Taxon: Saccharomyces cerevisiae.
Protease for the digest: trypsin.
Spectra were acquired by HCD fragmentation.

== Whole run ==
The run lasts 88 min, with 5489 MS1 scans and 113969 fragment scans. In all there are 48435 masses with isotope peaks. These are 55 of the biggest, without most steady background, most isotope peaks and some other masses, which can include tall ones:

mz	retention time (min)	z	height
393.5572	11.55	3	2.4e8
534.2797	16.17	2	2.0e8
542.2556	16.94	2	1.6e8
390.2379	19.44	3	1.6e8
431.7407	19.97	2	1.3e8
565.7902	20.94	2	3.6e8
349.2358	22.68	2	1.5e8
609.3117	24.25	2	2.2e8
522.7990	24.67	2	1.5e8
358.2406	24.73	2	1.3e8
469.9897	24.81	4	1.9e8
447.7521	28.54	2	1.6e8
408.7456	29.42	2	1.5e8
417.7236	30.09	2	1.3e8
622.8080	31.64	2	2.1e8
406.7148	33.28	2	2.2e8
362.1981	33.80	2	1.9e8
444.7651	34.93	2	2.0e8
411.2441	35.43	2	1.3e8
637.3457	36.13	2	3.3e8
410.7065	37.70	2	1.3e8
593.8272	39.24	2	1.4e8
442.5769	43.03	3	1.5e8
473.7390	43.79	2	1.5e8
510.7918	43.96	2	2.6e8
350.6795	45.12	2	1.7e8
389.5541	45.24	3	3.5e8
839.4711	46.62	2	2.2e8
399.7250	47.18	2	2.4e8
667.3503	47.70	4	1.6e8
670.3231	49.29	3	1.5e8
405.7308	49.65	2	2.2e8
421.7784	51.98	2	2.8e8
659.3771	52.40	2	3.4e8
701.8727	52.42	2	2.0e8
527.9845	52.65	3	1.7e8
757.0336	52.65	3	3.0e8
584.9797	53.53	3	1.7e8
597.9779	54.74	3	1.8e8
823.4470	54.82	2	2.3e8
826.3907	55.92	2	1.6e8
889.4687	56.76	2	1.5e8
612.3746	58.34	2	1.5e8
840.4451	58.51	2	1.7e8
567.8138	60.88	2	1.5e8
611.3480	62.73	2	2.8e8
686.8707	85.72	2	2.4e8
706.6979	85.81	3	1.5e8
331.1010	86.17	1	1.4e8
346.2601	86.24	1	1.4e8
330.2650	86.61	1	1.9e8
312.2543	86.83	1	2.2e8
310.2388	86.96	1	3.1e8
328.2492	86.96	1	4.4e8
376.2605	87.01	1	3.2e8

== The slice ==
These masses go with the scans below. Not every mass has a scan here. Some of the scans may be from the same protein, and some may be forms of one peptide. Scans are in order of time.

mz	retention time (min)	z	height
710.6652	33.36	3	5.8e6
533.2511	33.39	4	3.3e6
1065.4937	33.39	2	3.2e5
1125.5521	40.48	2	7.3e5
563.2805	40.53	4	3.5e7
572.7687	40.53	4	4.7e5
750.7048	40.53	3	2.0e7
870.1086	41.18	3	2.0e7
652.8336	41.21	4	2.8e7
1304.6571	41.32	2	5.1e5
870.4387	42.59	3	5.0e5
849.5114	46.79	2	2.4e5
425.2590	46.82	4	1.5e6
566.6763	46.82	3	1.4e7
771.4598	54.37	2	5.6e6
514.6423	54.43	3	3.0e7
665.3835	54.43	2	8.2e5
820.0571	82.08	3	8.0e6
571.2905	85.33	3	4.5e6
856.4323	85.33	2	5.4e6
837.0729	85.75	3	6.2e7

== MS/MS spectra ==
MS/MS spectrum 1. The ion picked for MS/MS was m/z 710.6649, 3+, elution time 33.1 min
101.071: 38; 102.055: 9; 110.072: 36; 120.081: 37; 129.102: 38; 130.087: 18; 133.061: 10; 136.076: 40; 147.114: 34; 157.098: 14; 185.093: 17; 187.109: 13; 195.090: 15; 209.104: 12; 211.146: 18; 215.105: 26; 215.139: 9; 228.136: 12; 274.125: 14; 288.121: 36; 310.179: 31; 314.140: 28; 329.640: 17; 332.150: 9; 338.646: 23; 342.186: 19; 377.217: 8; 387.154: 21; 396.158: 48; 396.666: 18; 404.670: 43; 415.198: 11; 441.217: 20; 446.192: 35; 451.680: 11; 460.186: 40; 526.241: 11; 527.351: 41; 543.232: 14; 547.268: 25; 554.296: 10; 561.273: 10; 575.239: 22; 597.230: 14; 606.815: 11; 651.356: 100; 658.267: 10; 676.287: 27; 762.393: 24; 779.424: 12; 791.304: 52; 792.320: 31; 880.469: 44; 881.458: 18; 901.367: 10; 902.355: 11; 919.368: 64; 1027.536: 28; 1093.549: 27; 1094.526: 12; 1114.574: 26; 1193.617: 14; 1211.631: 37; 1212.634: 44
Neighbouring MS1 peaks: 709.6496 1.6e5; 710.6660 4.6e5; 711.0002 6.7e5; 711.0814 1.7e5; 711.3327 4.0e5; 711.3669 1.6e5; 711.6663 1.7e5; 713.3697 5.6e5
Top hit: HGHNETDQPSFTQPLMYK (99%)
Source protein: 2-oxoglutarate dehydrogenase, mitochondrial (KGD1, P20967)
Fragment matches: 147.11 [y(1)+]; 310.18 [y(2)+]; 441.22 [y(3)+]; 554.30 [y(4)+]; 651.36 [y(5)+]; 779.42 [y(6)+]; 880.47 [y(7)+]; 1027.54 [y(8)+]; 1114.57 [y(9)+]; 1211.63 [y(10)+]; 195.09 [b(2)+]; 332.15 [b(3)+]; 446.19 [b(4)+]; 575.24 [b(5)+]; 288.12 [b(5)++]; 676.29 [b(6)+]; 338.65 [b(6)++]; 791.30 [b(7)+]; 396.16 [b(7)++]; 919.37 [b(8)+]; 460.19 [b(8)++]; 129.10 [y(1)-H2O+]; 130.09 [y(1)-NH3+]; 762.39 [y(6)-NH3+]; 1193.62 [y(10)-H2O+]; 314.14 [b(3)-H2O+]; 658.27 [b(6)-H2O+]; 329.64 [b(6)-H2O++]; 387.15 [b(7)-H2O++]; 901.37 [b(8)-H2O+]; 902.36 [b(8)-NH3+]; 451.68 [b(8)-NH3++]; 543.23 [b(10)-H2O++]; 157.10 [internal PS-CO]; 185.09 [internal PS]; 211.15 [internal PL]; 342.19 [internal PLM]; 561.27 [internal PSFTQ]; 101.07 [Imm-Q]; 102.06 [Imm-E]; 110.07 [Imm-H]; 120.08 [Imm-F]; 136.08 [Imm-Y]; 1212.63 [y(10)+ iso1]

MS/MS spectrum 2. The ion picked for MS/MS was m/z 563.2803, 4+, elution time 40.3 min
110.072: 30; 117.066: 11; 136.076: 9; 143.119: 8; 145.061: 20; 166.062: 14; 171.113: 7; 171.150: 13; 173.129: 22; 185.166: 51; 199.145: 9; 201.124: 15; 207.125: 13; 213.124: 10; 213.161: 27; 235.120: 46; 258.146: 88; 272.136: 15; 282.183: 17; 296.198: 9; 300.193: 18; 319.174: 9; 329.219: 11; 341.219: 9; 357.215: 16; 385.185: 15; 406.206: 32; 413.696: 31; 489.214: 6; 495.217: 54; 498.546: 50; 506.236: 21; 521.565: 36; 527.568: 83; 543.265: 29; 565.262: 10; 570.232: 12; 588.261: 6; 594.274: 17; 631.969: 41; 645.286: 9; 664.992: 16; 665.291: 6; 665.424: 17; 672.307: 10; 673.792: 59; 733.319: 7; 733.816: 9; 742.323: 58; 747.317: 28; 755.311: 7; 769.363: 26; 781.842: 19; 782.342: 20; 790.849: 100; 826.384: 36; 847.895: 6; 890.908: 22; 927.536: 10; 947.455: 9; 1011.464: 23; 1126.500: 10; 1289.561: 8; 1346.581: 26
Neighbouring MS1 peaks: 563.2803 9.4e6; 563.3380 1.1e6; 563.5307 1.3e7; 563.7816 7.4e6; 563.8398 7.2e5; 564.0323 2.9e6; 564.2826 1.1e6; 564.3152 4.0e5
Top hit: SGLVLSLPHGYDGQGPEHSSGR (99%)
Source protein: 2-oxoglutarate dehydrogenase, mitochondrial (KGD1, P20967)
Fragment matches: 319.17 [y(3)+]; 406.21 [y(4)+]; 543.27 [y(5)+]; 272.14 [y(5)++]; 672.31 [y(6)+]; 769.36 [y(7)+]; 385.19 [y(7)++]; 826.38 [y(8)+]; 413.70 [y(8)++]; 1011.46 [y(10)+]; 506.24 [y(10)++]; 1126.50 [y(11)+]; 1289.56 [y(12)+]; 645.29 [y(12)++]; 1346.58 [y(13)+]; 673.79 [y(13)++]; 742.32 [y(14)++]; 495.22 [y(14)+++]; 790.85 [y(15)++]; 527.57 [y(15)+++]; 565.26 [y(16)+++]; 890.91 [y(17)++]; 594.27 [y(17)+++]; 947.46 [y(18)++]; 631.97 [y(18)+++]; 664.99 [y(19)+++]; 145.06 [b(2)+]; 258.15 [b(3)+]; 357.22 [b(4)+]; 733.32 [y(14)-H2O++]; 733.82 [y(14)-NH3++]; 781.84 [y(15)-H2O++]; 782.34 [y(15)-NH3++]; 117.07 [a(2)+]; 329.22 [a(4)+]; 143.12 [internal GL-CO]; 171.11 [internal GL]; 173.13 [internal LS-CO]; 185.17 [internal LV-CO]; 201.12 [internal LS]; 207.13 [internal PH-CO]; 213.16 [internal LV]; 235.12 [internal PH]; 282.18 [internal VLS-H2O]; 300.19 [internal VLS]; 570.23 [internal PHGYD]; 110.07 [Imm-H]; 136.08 [Imm-Y]

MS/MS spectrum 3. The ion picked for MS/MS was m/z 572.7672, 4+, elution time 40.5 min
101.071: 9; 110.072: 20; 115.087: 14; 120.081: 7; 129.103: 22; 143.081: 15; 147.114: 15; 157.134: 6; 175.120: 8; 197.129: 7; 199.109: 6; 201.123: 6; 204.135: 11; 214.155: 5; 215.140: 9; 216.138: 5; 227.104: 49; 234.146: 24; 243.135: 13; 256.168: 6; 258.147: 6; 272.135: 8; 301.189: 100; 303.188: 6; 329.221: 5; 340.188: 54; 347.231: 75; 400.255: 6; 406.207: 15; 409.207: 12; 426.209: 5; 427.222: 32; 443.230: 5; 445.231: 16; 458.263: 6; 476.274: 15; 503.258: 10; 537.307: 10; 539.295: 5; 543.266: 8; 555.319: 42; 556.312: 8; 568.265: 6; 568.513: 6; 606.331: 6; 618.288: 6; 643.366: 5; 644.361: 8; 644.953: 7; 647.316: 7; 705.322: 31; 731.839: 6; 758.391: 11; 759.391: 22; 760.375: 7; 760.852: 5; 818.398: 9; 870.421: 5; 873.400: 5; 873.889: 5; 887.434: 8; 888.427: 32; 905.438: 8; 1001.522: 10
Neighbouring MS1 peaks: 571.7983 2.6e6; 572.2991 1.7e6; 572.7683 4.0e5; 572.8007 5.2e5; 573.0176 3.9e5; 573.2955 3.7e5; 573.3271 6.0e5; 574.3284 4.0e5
Top hit: no confident match

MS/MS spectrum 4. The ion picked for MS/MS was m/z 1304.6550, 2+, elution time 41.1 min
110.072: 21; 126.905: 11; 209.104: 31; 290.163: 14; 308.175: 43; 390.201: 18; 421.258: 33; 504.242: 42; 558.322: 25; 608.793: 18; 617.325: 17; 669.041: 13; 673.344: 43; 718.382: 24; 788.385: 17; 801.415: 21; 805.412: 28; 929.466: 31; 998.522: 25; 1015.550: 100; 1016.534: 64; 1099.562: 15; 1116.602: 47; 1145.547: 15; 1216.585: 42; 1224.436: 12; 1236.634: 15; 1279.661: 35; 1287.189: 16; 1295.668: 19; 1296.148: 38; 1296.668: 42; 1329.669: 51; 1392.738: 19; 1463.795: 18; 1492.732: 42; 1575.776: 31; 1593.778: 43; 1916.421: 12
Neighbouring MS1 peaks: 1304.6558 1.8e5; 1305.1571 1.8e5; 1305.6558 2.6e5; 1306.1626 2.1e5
Top hit: HAVLHDQQSEAIYTPLSTLNNEK (99%)
Source protein: 2-oxoglutarate dehydrogenase, mitochondrial (KGD1, P20967)
Fragment matches: 390.20 [y(3)+]; 504.24 [y(4)+]; 617.33 [y(5)+]; 718.38 [y(6)+]; 805.41 [y(7)+]; 1015.55 [y(9)+]; 1116.60 [y(10)+]; 1279.66 [y(11)+]; 1392.74 [y(12)+]; 1463.80 [y(13)+]; 209.10 [b(2)+]; 308.18 [b(3)+]; 421.26 [b(4)+]; 558.32 [b(5)+]; 673.34 [b(6)+]; 801.42 [b(7)+]; 929.47 [b(8)+]; 1145.55 [b(10)+]; 1216.59 [b(11)+]; 608.79 [b(11)++]; 1329.67 [b(12)+]; 1492.73 [b(13)+]; 1593.78 [b(14)+]; 788.39 [y(7)-NH3+]; 998.52 [y(9)-NH3+]; 1099.56 [y(10)-NH3+]; 290.16 [b(3)-H2O+]; 1575.78 [b(14)-H2O+]; 1295.67 [prec-H2O++]; 1296.15 [prec-NH3++]; 110.07 [Imm-H]

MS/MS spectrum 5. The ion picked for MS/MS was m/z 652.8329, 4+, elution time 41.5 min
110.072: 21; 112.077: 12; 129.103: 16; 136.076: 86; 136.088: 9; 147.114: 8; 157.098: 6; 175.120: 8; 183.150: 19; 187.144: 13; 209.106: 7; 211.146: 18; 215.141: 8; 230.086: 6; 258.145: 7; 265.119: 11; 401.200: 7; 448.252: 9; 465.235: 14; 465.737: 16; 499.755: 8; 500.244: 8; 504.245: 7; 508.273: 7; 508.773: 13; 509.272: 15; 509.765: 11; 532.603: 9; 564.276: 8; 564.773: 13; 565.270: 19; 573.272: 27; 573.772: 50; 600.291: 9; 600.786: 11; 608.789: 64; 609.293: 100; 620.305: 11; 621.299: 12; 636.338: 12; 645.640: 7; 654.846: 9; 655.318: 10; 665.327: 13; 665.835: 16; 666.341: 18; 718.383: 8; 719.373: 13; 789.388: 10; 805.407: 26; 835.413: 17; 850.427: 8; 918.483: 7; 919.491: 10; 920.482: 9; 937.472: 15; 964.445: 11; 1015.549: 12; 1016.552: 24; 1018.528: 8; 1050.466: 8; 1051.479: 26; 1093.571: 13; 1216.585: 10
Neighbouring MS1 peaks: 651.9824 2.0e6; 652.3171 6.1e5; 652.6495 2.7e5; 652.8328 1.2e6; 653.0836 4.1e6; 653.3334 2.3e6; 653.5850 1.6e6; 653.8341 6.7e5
The same neutral mass as scan 4, in a different charge state and at about the same time. Recurring here: scan 4's b(2)+, b(11)+, b(11)++, y(4)+, y(6)+, y(7)+ and y(9)+.
Top hit: HAVLHDQQSEAIYTPLSTLNNEK (99%)
Source protein: 2-oxoglutarate dehydrogenase, mitochondrial (KGD1, P20967)
Fragment matches: 147.11 [y(1)+]; 504.25 [y(4)+]; 718.38 [y(6)+]; 805.41 [y(7)+]; 918.48 [y(8)+]; 1015.55 [y(9)+]; 508.27 [y(9)++]; 209.11 [b(2)+]; 401.20 [b(7)++]; 465.24 [b(8)++]; 573.27 [b(10)++]; 1216.59 [b(11)+]; 608.79 [b(11)++]; 665.33 [b(12)++]; 564.28 [b(15)+++]; 129.10 [y(1)-H2O+]; 258.15 [y(2)-H2O+]; 600.29 [y(5)-NH3+]; 499.76 [y(9)-NH3++]; 655.32 [b(6)-H2O+]; 500.24 [b(9)-NH3++]; 937.47 [b(17)-NH3++]; 110.07 [Imm-H]; 136.08 [Imm-Y]

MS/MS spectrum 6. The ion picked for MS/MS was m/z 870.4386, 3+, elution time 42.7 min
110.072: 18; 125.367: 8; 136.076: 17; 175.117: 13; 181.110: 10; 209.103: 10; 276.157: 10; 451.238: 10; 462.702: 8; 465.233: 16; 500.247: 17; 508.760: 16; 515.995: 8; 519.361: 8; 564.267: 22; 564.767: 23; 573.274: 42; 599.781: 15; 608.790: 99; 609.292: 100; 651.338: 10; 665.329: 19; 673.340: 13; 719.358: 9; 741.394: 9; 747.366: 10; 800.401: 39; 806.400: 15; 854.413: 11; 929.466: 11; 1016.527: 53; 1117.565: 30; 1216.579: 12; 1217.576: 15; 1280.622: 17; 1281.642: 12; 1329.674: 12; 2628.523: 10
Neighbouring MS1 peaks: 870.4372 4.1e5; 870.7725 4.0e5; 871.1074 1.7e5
Against scan 5, this peptide measures about 0.99 Da heavier. Recurring here: scan 5's b(2)+, b(8)++, b(10)++, b(11)+, b(11)++ and b(12)++. Moved by the same mass, divided by the ion's charge: scan 5's y(6)+ to 719.36, y(7)+ to 806.40, y(9)+ to 1016.53, y(9)++ to 508.76.
Top hit: HAVLHDQQSEAIYTPLSTLNN(deam)EK (60%); HAVLHDQQSEAIYTPLSTLN(deam)NEK (35%)
Source protein: 2-oxoglutarate dehydrogenase, mitochondrial (KGD1, P20967)
Fragment matches for the first candidate: 276.16 [y(2)+]; 719.36 [y(6)+]; 806.40 [y(7)+]; 1016.53 [y(9)+]; 508.76 [y(9)++]; 1117.57 [y(10)+]; 1280.62 [y(11)+]; 209.10 [b(2)+]; 673.34 [b(6)+]; 929.47 [b(8)+]; 465.23 [b(8)++]; 573.27 [b(10)++]; 1216.58 [b(11)+]; 608.79 [b(11)++]; 1329.67 [b(12)+]; 665.33 [b(12)++]; 451.24 [y(8)-H2O++]; 500.25 [y(9)-NH3++]; 564.27 [b(10)-H2O++]; 564.77 [b(10)-NH3++]; 599.78 [b(11)-H2O++]; 181.11 [a(2)+]; 110.07 [Imm-H]; 136.08 [Imm-Y]; 609.29 [b(11)++ iso1]; 1217.58 [b(11)+ iso1]

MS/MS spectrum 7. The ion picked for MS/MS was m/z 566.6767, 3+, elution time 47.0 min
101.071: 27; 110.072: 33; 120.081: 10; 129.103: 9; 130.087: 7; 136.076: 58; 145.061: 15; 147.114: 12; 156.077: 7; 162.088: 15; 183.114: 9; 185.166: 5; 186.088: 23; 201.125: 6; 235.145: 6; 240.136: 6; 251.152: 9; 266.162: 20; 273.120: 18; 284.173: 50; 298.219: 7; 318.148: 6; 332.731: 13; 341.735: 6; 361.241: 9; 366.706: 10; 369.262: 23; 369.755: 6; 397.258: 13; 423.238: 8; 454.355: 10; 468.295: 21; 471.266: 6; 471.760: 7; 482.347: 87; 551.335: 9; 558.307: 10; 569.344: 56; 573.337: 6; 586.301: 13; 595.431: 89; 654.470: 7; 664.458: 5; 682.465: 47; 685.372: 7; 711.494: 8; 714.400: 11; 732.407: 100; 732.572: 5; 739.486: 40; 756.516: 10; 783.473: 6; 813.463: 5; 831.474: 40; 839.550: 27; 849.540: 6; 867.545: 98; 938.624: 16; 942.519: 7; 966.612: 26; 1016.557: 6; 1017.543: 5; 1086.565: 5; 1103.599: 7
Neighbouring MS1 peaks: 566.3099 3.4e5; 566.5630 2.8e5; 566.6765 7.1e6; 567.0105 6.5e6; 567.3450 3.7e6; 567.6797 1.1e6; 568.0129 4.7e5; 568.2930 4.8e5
Top hit: RLVLLSGQVYTALHK (99%)
Source protein: 2-oxoglutarate dehydrogenase, mitochondrial (KGD1, P20967)
Fragment matches: 147.11 [y(1)+]; 284.17 [y(2)+]; 397.26 [y(3)+]; 468.30 [y(4)+]; 569.34 [y(5)+]; 732.41 [y(6)+]; 366.71 [y(6)++]; 831.47 [y(7)+]; 1016.56 [y(9)+]; 1103.60 [y(10)+]; 369.26 [b(3)+]; 482.35 [b(4)+]; 595.43 [b(5)+]; 298.22 [b(5)++]; 682.47 [b(6)+]; 341.74 [b(6)++]; 739.49 [b(7)+]; 867.55 [b(8)+]; 966.61 [b(9)+]; 129.10 [y(1)-H2O+]; 130.09 [y(1)-NH3+]; 266.16 [y(2)-H2O+]; 551.34 [y(5)-H2O+]; 714.40 [y(6)-H2O+]; 813.46 [y(7)-H2O+]; 471.27 [y(8)-H2O++]; 471.76 [y(8)-NH3++]; 1086.57 [y(10)-NH3+]; 664.46 [b(6)-H2O+]; 332.73 [b(6)-H2O++]; 361.24 [b(7)-H2O++]; 849.54 [b(8)-H2O+]; 454.36 [a(4)+]; 654.47 [a(6)+]; 711.49 [a(7)+]; 839.55 [a(8)+]; 938.62 [a(9)+]; 145.06 [internal SG]; 183.11 [internal LS-H2O]; 186.09 [internal GQ]; 201.13 [internal LS]; 251.15 [internal LH]; 273.12 [internal SGQ]; 423.24 [internal TALH]; 101.07 [Imm-Q]; 110.07 [Imm-H]; 136.08 [Imm-Y]

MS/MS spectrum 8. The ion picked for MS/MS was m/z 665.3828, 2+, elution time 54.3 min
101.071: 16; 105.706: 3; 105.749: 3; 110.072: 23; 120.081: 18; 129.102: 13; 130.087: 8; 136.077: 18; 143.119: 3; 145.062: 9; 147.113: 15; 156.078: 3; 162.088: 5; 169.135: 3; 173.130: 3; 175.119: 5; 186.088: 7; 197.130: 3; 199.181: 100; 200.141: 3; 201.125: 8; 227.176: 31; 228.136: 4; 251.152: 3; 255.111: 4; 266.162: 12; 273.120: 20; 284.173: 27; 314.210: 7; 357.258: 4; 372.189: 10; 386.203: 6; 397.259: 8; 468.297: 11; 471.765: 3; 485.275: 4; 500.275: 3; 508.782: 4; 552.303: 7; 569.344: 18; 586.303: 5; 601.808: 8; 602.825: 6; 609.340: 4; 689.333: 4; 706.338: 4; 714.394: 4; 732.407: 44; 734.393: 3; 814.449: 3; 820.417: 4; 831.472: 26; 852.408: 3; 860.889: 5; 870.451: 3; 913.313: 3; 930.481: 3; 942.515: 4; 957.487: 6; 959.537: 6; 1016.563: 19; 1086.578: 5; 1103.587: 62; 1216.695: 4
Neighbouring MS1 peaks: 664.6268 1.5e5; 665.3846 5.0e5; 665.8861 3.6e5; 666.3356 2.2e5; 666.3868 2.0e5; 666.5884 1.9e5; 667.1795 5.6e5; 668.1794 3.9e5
Compared with scan 7, this peptide measures about 368.26 Da lighter. Shared peaks include that scan's y(2)+, y(3)+, y(4)+, y(5)+, y(6)+, y(7)+, y(9)+ and y(10)+. Shifted by that mass: that scan's b(5)+ to 227.18 (b(2)+ here), b(6)+ to 314.21 (b(3)+ here).
Top hit: LLSGQVYTALHK (99%)
Source protein: 2-oxoglutarate dehydrogenase, mitochondrial (KGD1, P20967)
Fragment matches: 147.11 [y(1)+]; 284.17 [y(2)+]; 397.26 [y(3)+]; 468.30 [y(4)+]; 569.34 [y(5)+]; 732.41 [y(6)+]; 831.47 [y(7)+]; 959.54 [y(8)+]; 1016.56 [y(9)+]; 508.78 [y(9)++]; 1103.59 [y(10)+]; 552.30 [y(10)++]; 227.18 [b(2)+]; 314.21 [b(3)+]; 129.10 [y(1)-H2O+]; 130.09 [y(1)-NH3+]; 266.16 [y(2)-H2O+]; 714.39 [y(6)-H2O+]; 814.45 [y(7)-NH3+]; 942.52 [y(8)-NH3+]; 471.77 [y(8)-NH3++]; 500.28 [y(9)-NH3++]; 1086.58 [y(10)-NH3+]; 199.18 [a(2)+]; 145.06 [internal SG]; 173.13 [internal LS-CO]; 186.09 [internal GQ]; 200.14 [internal QV-CO]; 201.13 [internal LS]; 228.14 [internal QV]; 251.15 [internal LH]; 255.11 [internal SGQ-H2O]; 273.12 [internal SGQ]; 372.19 [internal SGQV]; 386.20 [internal LSGQ]; 101.07 [Imm-Q]; 110.07 [Imm-H]; 136.08 [Imm-Y]

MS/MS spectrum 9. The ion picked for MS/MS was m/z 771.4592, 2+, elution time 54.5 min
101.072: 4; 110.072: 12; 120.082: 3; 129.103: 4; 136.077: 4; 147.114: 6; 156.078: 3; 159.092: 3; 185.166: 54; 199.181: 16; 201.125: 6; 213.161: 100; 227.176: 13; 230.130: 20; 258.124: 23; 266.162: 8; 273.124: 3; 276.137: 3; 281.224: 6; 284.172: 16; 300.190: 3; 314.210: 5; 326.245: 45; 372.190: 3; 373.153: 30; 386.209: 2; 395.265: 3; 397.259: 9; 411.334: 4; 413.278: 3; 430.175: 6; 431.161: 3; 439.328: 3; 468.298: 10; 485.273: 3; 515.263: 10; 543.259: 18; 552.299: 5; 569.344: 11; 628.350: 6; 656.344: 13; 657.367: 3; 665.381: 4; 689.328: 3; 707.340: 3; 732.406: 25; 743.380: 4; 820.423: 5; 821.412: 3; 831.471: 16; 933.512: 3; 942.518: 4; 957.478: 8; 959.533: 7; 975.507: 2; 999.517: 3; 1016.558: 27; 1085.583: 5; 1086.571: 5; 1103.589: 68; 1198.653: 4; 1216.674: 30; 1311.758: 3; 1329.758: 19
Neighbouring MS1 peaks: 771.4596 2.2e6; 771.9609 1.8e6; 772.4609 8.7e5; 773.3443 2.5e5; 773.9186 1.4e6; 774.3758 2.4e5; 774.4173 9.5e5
Relative to scan 7, the neutral mass is about 156.10 Da lighter. The peaks in common include scan 7's y(2)+, y(3)+, y(4)+, y(5)+, y(6)+, y(7)+, y(9)+ and y(10)+. Moved by the same mass: scan 7's b(3)+ to 213.16 (b(2)+ here), b(4)+ to 326.25 (b(3)+ here), b(5)+ to 439.33 (b(4)+ here).
Top hit: LVLLSGQVYTALHK (99%)
Source protein: 2-oxoglutarate dehydrogenase, mitochondrial (KGD1, P20967)
Fragment matches: 147.11 [y(1)+]; 284.17 [y(2)+]; 397.26 [y(3)+]; 468.30 [y(4)+]; 569.34 [y(5)+]; 732.41 [y(6)+]; 831.47 [y(7)+]; 959.53 [y(8)+]; 1016.56 [y(9)+]; 1103.59 [y(10)+]; 552.30 [y(10)++]; 1216.67 [y(11)+]; 1329.76 [y(12)+]; 665.38 [y(12)++]; 213.16 [b(2)+]; 326.25 [b(3)+]; 439.33 [b(4)+]; 129.10 [y(1)-H2O+]; 266.16 [y(2)-H2O+]; 1085.58 [y(10)-H2O+]; 1086.57 [y(10)-NH3+]; 1198.65 [y(11)-H2O+]; 1311.76 [y(12)-H2O+]; 185.17 [a(2)+]; 411.33 [a(4)+]; 199.18 [internal LL-CO]; 201.13 [internal LS]; 227.18 [internal LL]; 314.21 [internal LLS]; 372.19 [internal SGQV]; 413.28 [internal VLLS]; 101.07 [Imm-Q]; 110.07 [Imm-H]; 136.08 [Imm-Y]

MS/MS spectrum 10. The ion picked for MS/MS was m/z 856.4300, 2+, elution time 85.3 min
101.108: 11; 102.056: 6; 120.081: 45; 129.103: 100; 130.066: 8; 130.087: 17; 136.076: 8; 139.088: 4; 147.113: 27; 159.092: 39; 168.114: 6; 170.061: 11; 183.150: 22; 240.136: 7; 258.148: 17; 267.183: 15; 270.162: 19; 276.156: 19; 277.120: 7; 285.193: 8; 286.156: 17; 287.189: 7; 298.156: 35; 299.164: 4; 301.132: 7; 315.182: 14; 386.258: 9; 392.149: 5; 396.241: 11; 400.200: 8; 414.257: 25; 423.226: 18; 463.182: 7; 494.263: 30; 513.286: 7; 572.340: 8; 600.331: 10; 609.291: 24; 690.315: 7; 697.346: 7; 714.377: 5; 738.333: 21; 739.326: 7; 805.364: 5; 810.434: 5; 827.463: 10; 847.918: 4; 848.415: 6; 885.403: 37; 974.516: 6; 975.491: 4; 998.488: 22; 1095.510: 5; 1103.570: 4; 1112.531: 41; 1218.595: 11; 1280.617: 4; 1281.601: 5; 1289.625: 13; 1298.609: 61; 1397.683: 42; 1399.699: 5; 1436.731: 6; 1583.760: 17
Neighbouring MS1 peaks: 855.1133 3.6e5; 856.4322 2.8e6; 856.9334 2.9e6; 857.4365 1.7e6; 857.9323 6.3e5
Top hit: KWVWNLFEDAFEK (99%)
Source protein: 2-oxoglutarate dehydrogenase, mitochondrial (KGD1, P20967)
Fragment matches: 147.11 [y(1)+]; 276.16 [y(2)+]; 423.23 [y(3)+]; 494.26 [y(4)+]; 609.29 [y(5)+]; 738.33 [y(6)+]; 885.40 [y(7)+]; 998.49 [y(8)+]; 1112.53 [y(9)+]; 1298.61 [y(10)+]; 1397.68 [y(11)+]; 1583.76 [y(12)+]; 315.18 [b(2)+]; 600.33 [b(4)+]; 714.38 [b(5)+]; 827.46 [b(6)+]; 1103.57 [b(8)+]; 1218.60 [b(9)+]; 1289.63 [b(10)+]; 129.10 [y(1)-H2O+]; 130.09 [y(1)-NH3+]; 258.15 [y(2)-H2O+]; 1095.51 [y(9)-NH3+]; 298.16 [b(2)-NH3+]; 396.24 [b(3)-H2O+]; 697.35 [b(5)-NH3+]; 810.43 [b(6)-NH3+]; 101.11 [a(1)+]; 287.19 [a(2)+]; 386.26 [a(3)+]; 572.34 [a(4)+]; 847.92 [prec-NH3++]; 277.12 [internal FE]; 286.16 [internal WV]; 301.13 [internal WN]; 392.15 [internal FED]; 400.20 [internal VWN]; 463.18 [internal FEDA]; 513.29 [internal VWNL]; 102.06 [Imm-E]; 120.08 [Imm-F]; 159.09 [Imm-W]; 848.42 [prec-NH3++ iso1]

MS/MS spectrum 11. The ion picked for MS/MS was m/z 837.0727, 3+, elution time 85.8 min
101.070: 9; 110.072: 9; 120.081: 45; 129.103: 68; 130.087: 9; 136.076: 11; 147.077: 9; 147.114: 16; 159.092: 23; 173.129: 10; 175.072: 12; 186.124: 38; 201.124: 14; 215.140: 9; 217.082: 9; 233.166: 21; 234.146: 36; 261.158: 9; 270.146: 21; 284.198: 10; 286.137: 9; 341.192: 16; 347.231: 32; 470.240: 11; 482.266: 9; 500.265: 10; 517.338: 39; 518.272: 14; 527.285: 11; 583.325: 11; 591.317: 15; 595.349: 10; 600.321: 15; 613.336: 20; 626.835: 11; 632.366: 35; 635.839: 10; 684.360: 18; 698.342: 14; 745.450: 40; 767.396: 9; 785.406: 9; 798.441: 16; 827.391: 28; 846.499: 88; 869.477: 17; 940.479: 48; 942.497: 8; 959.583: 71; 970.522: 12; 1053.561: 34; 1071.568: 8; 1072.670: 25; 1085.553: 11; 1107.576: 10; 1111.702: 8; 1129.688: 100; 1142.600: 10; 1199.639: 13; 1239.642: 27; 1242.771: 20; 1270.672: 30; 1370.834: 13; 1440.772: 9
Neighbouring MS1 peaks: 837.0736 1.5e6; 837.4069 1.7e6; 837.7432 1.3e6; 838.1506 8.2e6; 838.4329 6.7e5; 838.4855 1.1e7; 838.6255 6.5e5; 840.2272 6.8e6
Top hit: SSLSEFTEGGFQWIIEDIEHGK (99%)
Source protein: 2-oxoglutarate dehydrogenase, mitochondrial (KGD1, P20967)
Fragment matches: 147.11 [y(1)+]; 341.19 [y(3)+]; 470.24 [y(4)+]; 583.33 [y(5)+]; 698.34 [y(6)+]; 827.39 [y(7)+]; 940.48 [y(8)+]; 1053.56 [y(9)+]; 527.29 [y(9)++]; 1239.64 [y(10)+]; 684.36 [y(11)++]; 175.07 [b(2)+]; 129.10 [y(1)-H2O+]; 130.09 [y(1)-NH3+]; 186.12 [y(2)-H2O+]; 518.27 [y(9)-H2O++]; 270.15 [b(3)-H2O+]; 147.08 [a(2)+]; 101.07 [Imm-Q]; 110.07 [Imm-H]; 120.08 [Imm-F]; 159.09 [Imm-W]

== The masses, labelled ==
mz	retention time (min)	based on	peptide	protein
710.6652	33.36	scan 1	HGHNETDQPSFTQPLMYK	KGD1
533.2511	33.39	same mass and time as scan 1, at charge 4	HGHNETDQPSFTQPLMYK	KGD1
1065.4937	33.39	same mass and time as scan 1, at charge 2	HGHNETDQPSFTQPLMYK	KGD1
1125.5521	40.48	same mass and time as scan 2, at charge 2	SGLVLSLPHGYDGQGPEHSSGR	KGD1
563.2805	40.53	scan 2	SGLVLSLPHGYDGQGPEHSSGR	KGD1
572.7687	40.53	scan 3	unlabelled	-
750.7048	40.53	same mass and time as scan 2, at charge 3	SGLVLSLPHGYDGQGPEHSSGR	KGD1
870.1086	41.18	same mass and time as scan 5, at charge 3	HAVLHDQQSEAIYTPLSTLNNEK	KGD1
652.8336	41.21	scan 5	HAVLHDQQSEAIYTPLSTLNNEK	KGD1
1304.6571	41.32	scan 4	HAVLHDQQSEAIYTPLSTLNNEK	KGD1
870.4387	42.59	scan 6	HAVLHDQQSEAIYTPLSTLNN(deam)EK (site uncertain)	KGD1
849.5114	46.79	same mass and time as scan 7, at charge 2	RLVLLSGQVYTALHK	KGD1
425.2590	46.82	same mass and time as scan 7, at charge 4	RLVLLSGQVYTALHK	KGD1
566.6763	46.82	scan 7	RLVLLSGQVYTALHK	KGD1
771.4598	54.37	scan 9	LVLLSGQVYTALHK	KGD1
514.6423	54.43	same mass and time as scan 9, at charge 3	LVLLSGQVYTALHK	KGD1
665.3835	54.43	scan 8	LLSGQVYTALHK	KGD1
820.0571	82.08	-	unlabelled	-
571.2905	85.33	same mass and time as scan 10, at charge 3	KWVWNLFEDAFEK	KGD1
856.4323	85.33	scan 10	KWVWNLFEDAFEK	KGD1
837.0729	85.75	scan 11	SSLSEFTEGGFQWIIEDIEHGK	KGD1

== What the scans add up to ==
- Scans 1, 2, 4, 5, 6, 7, 8, 9, 10 and 11: 8 peptides of 2-oxoglutarate dehydrogenase, mitochondrial (KGD1, P20967). These scans cover residues 506-523, 555-567, 682-704, 767-788, 861-882 and 892-906 of its 1014 residues.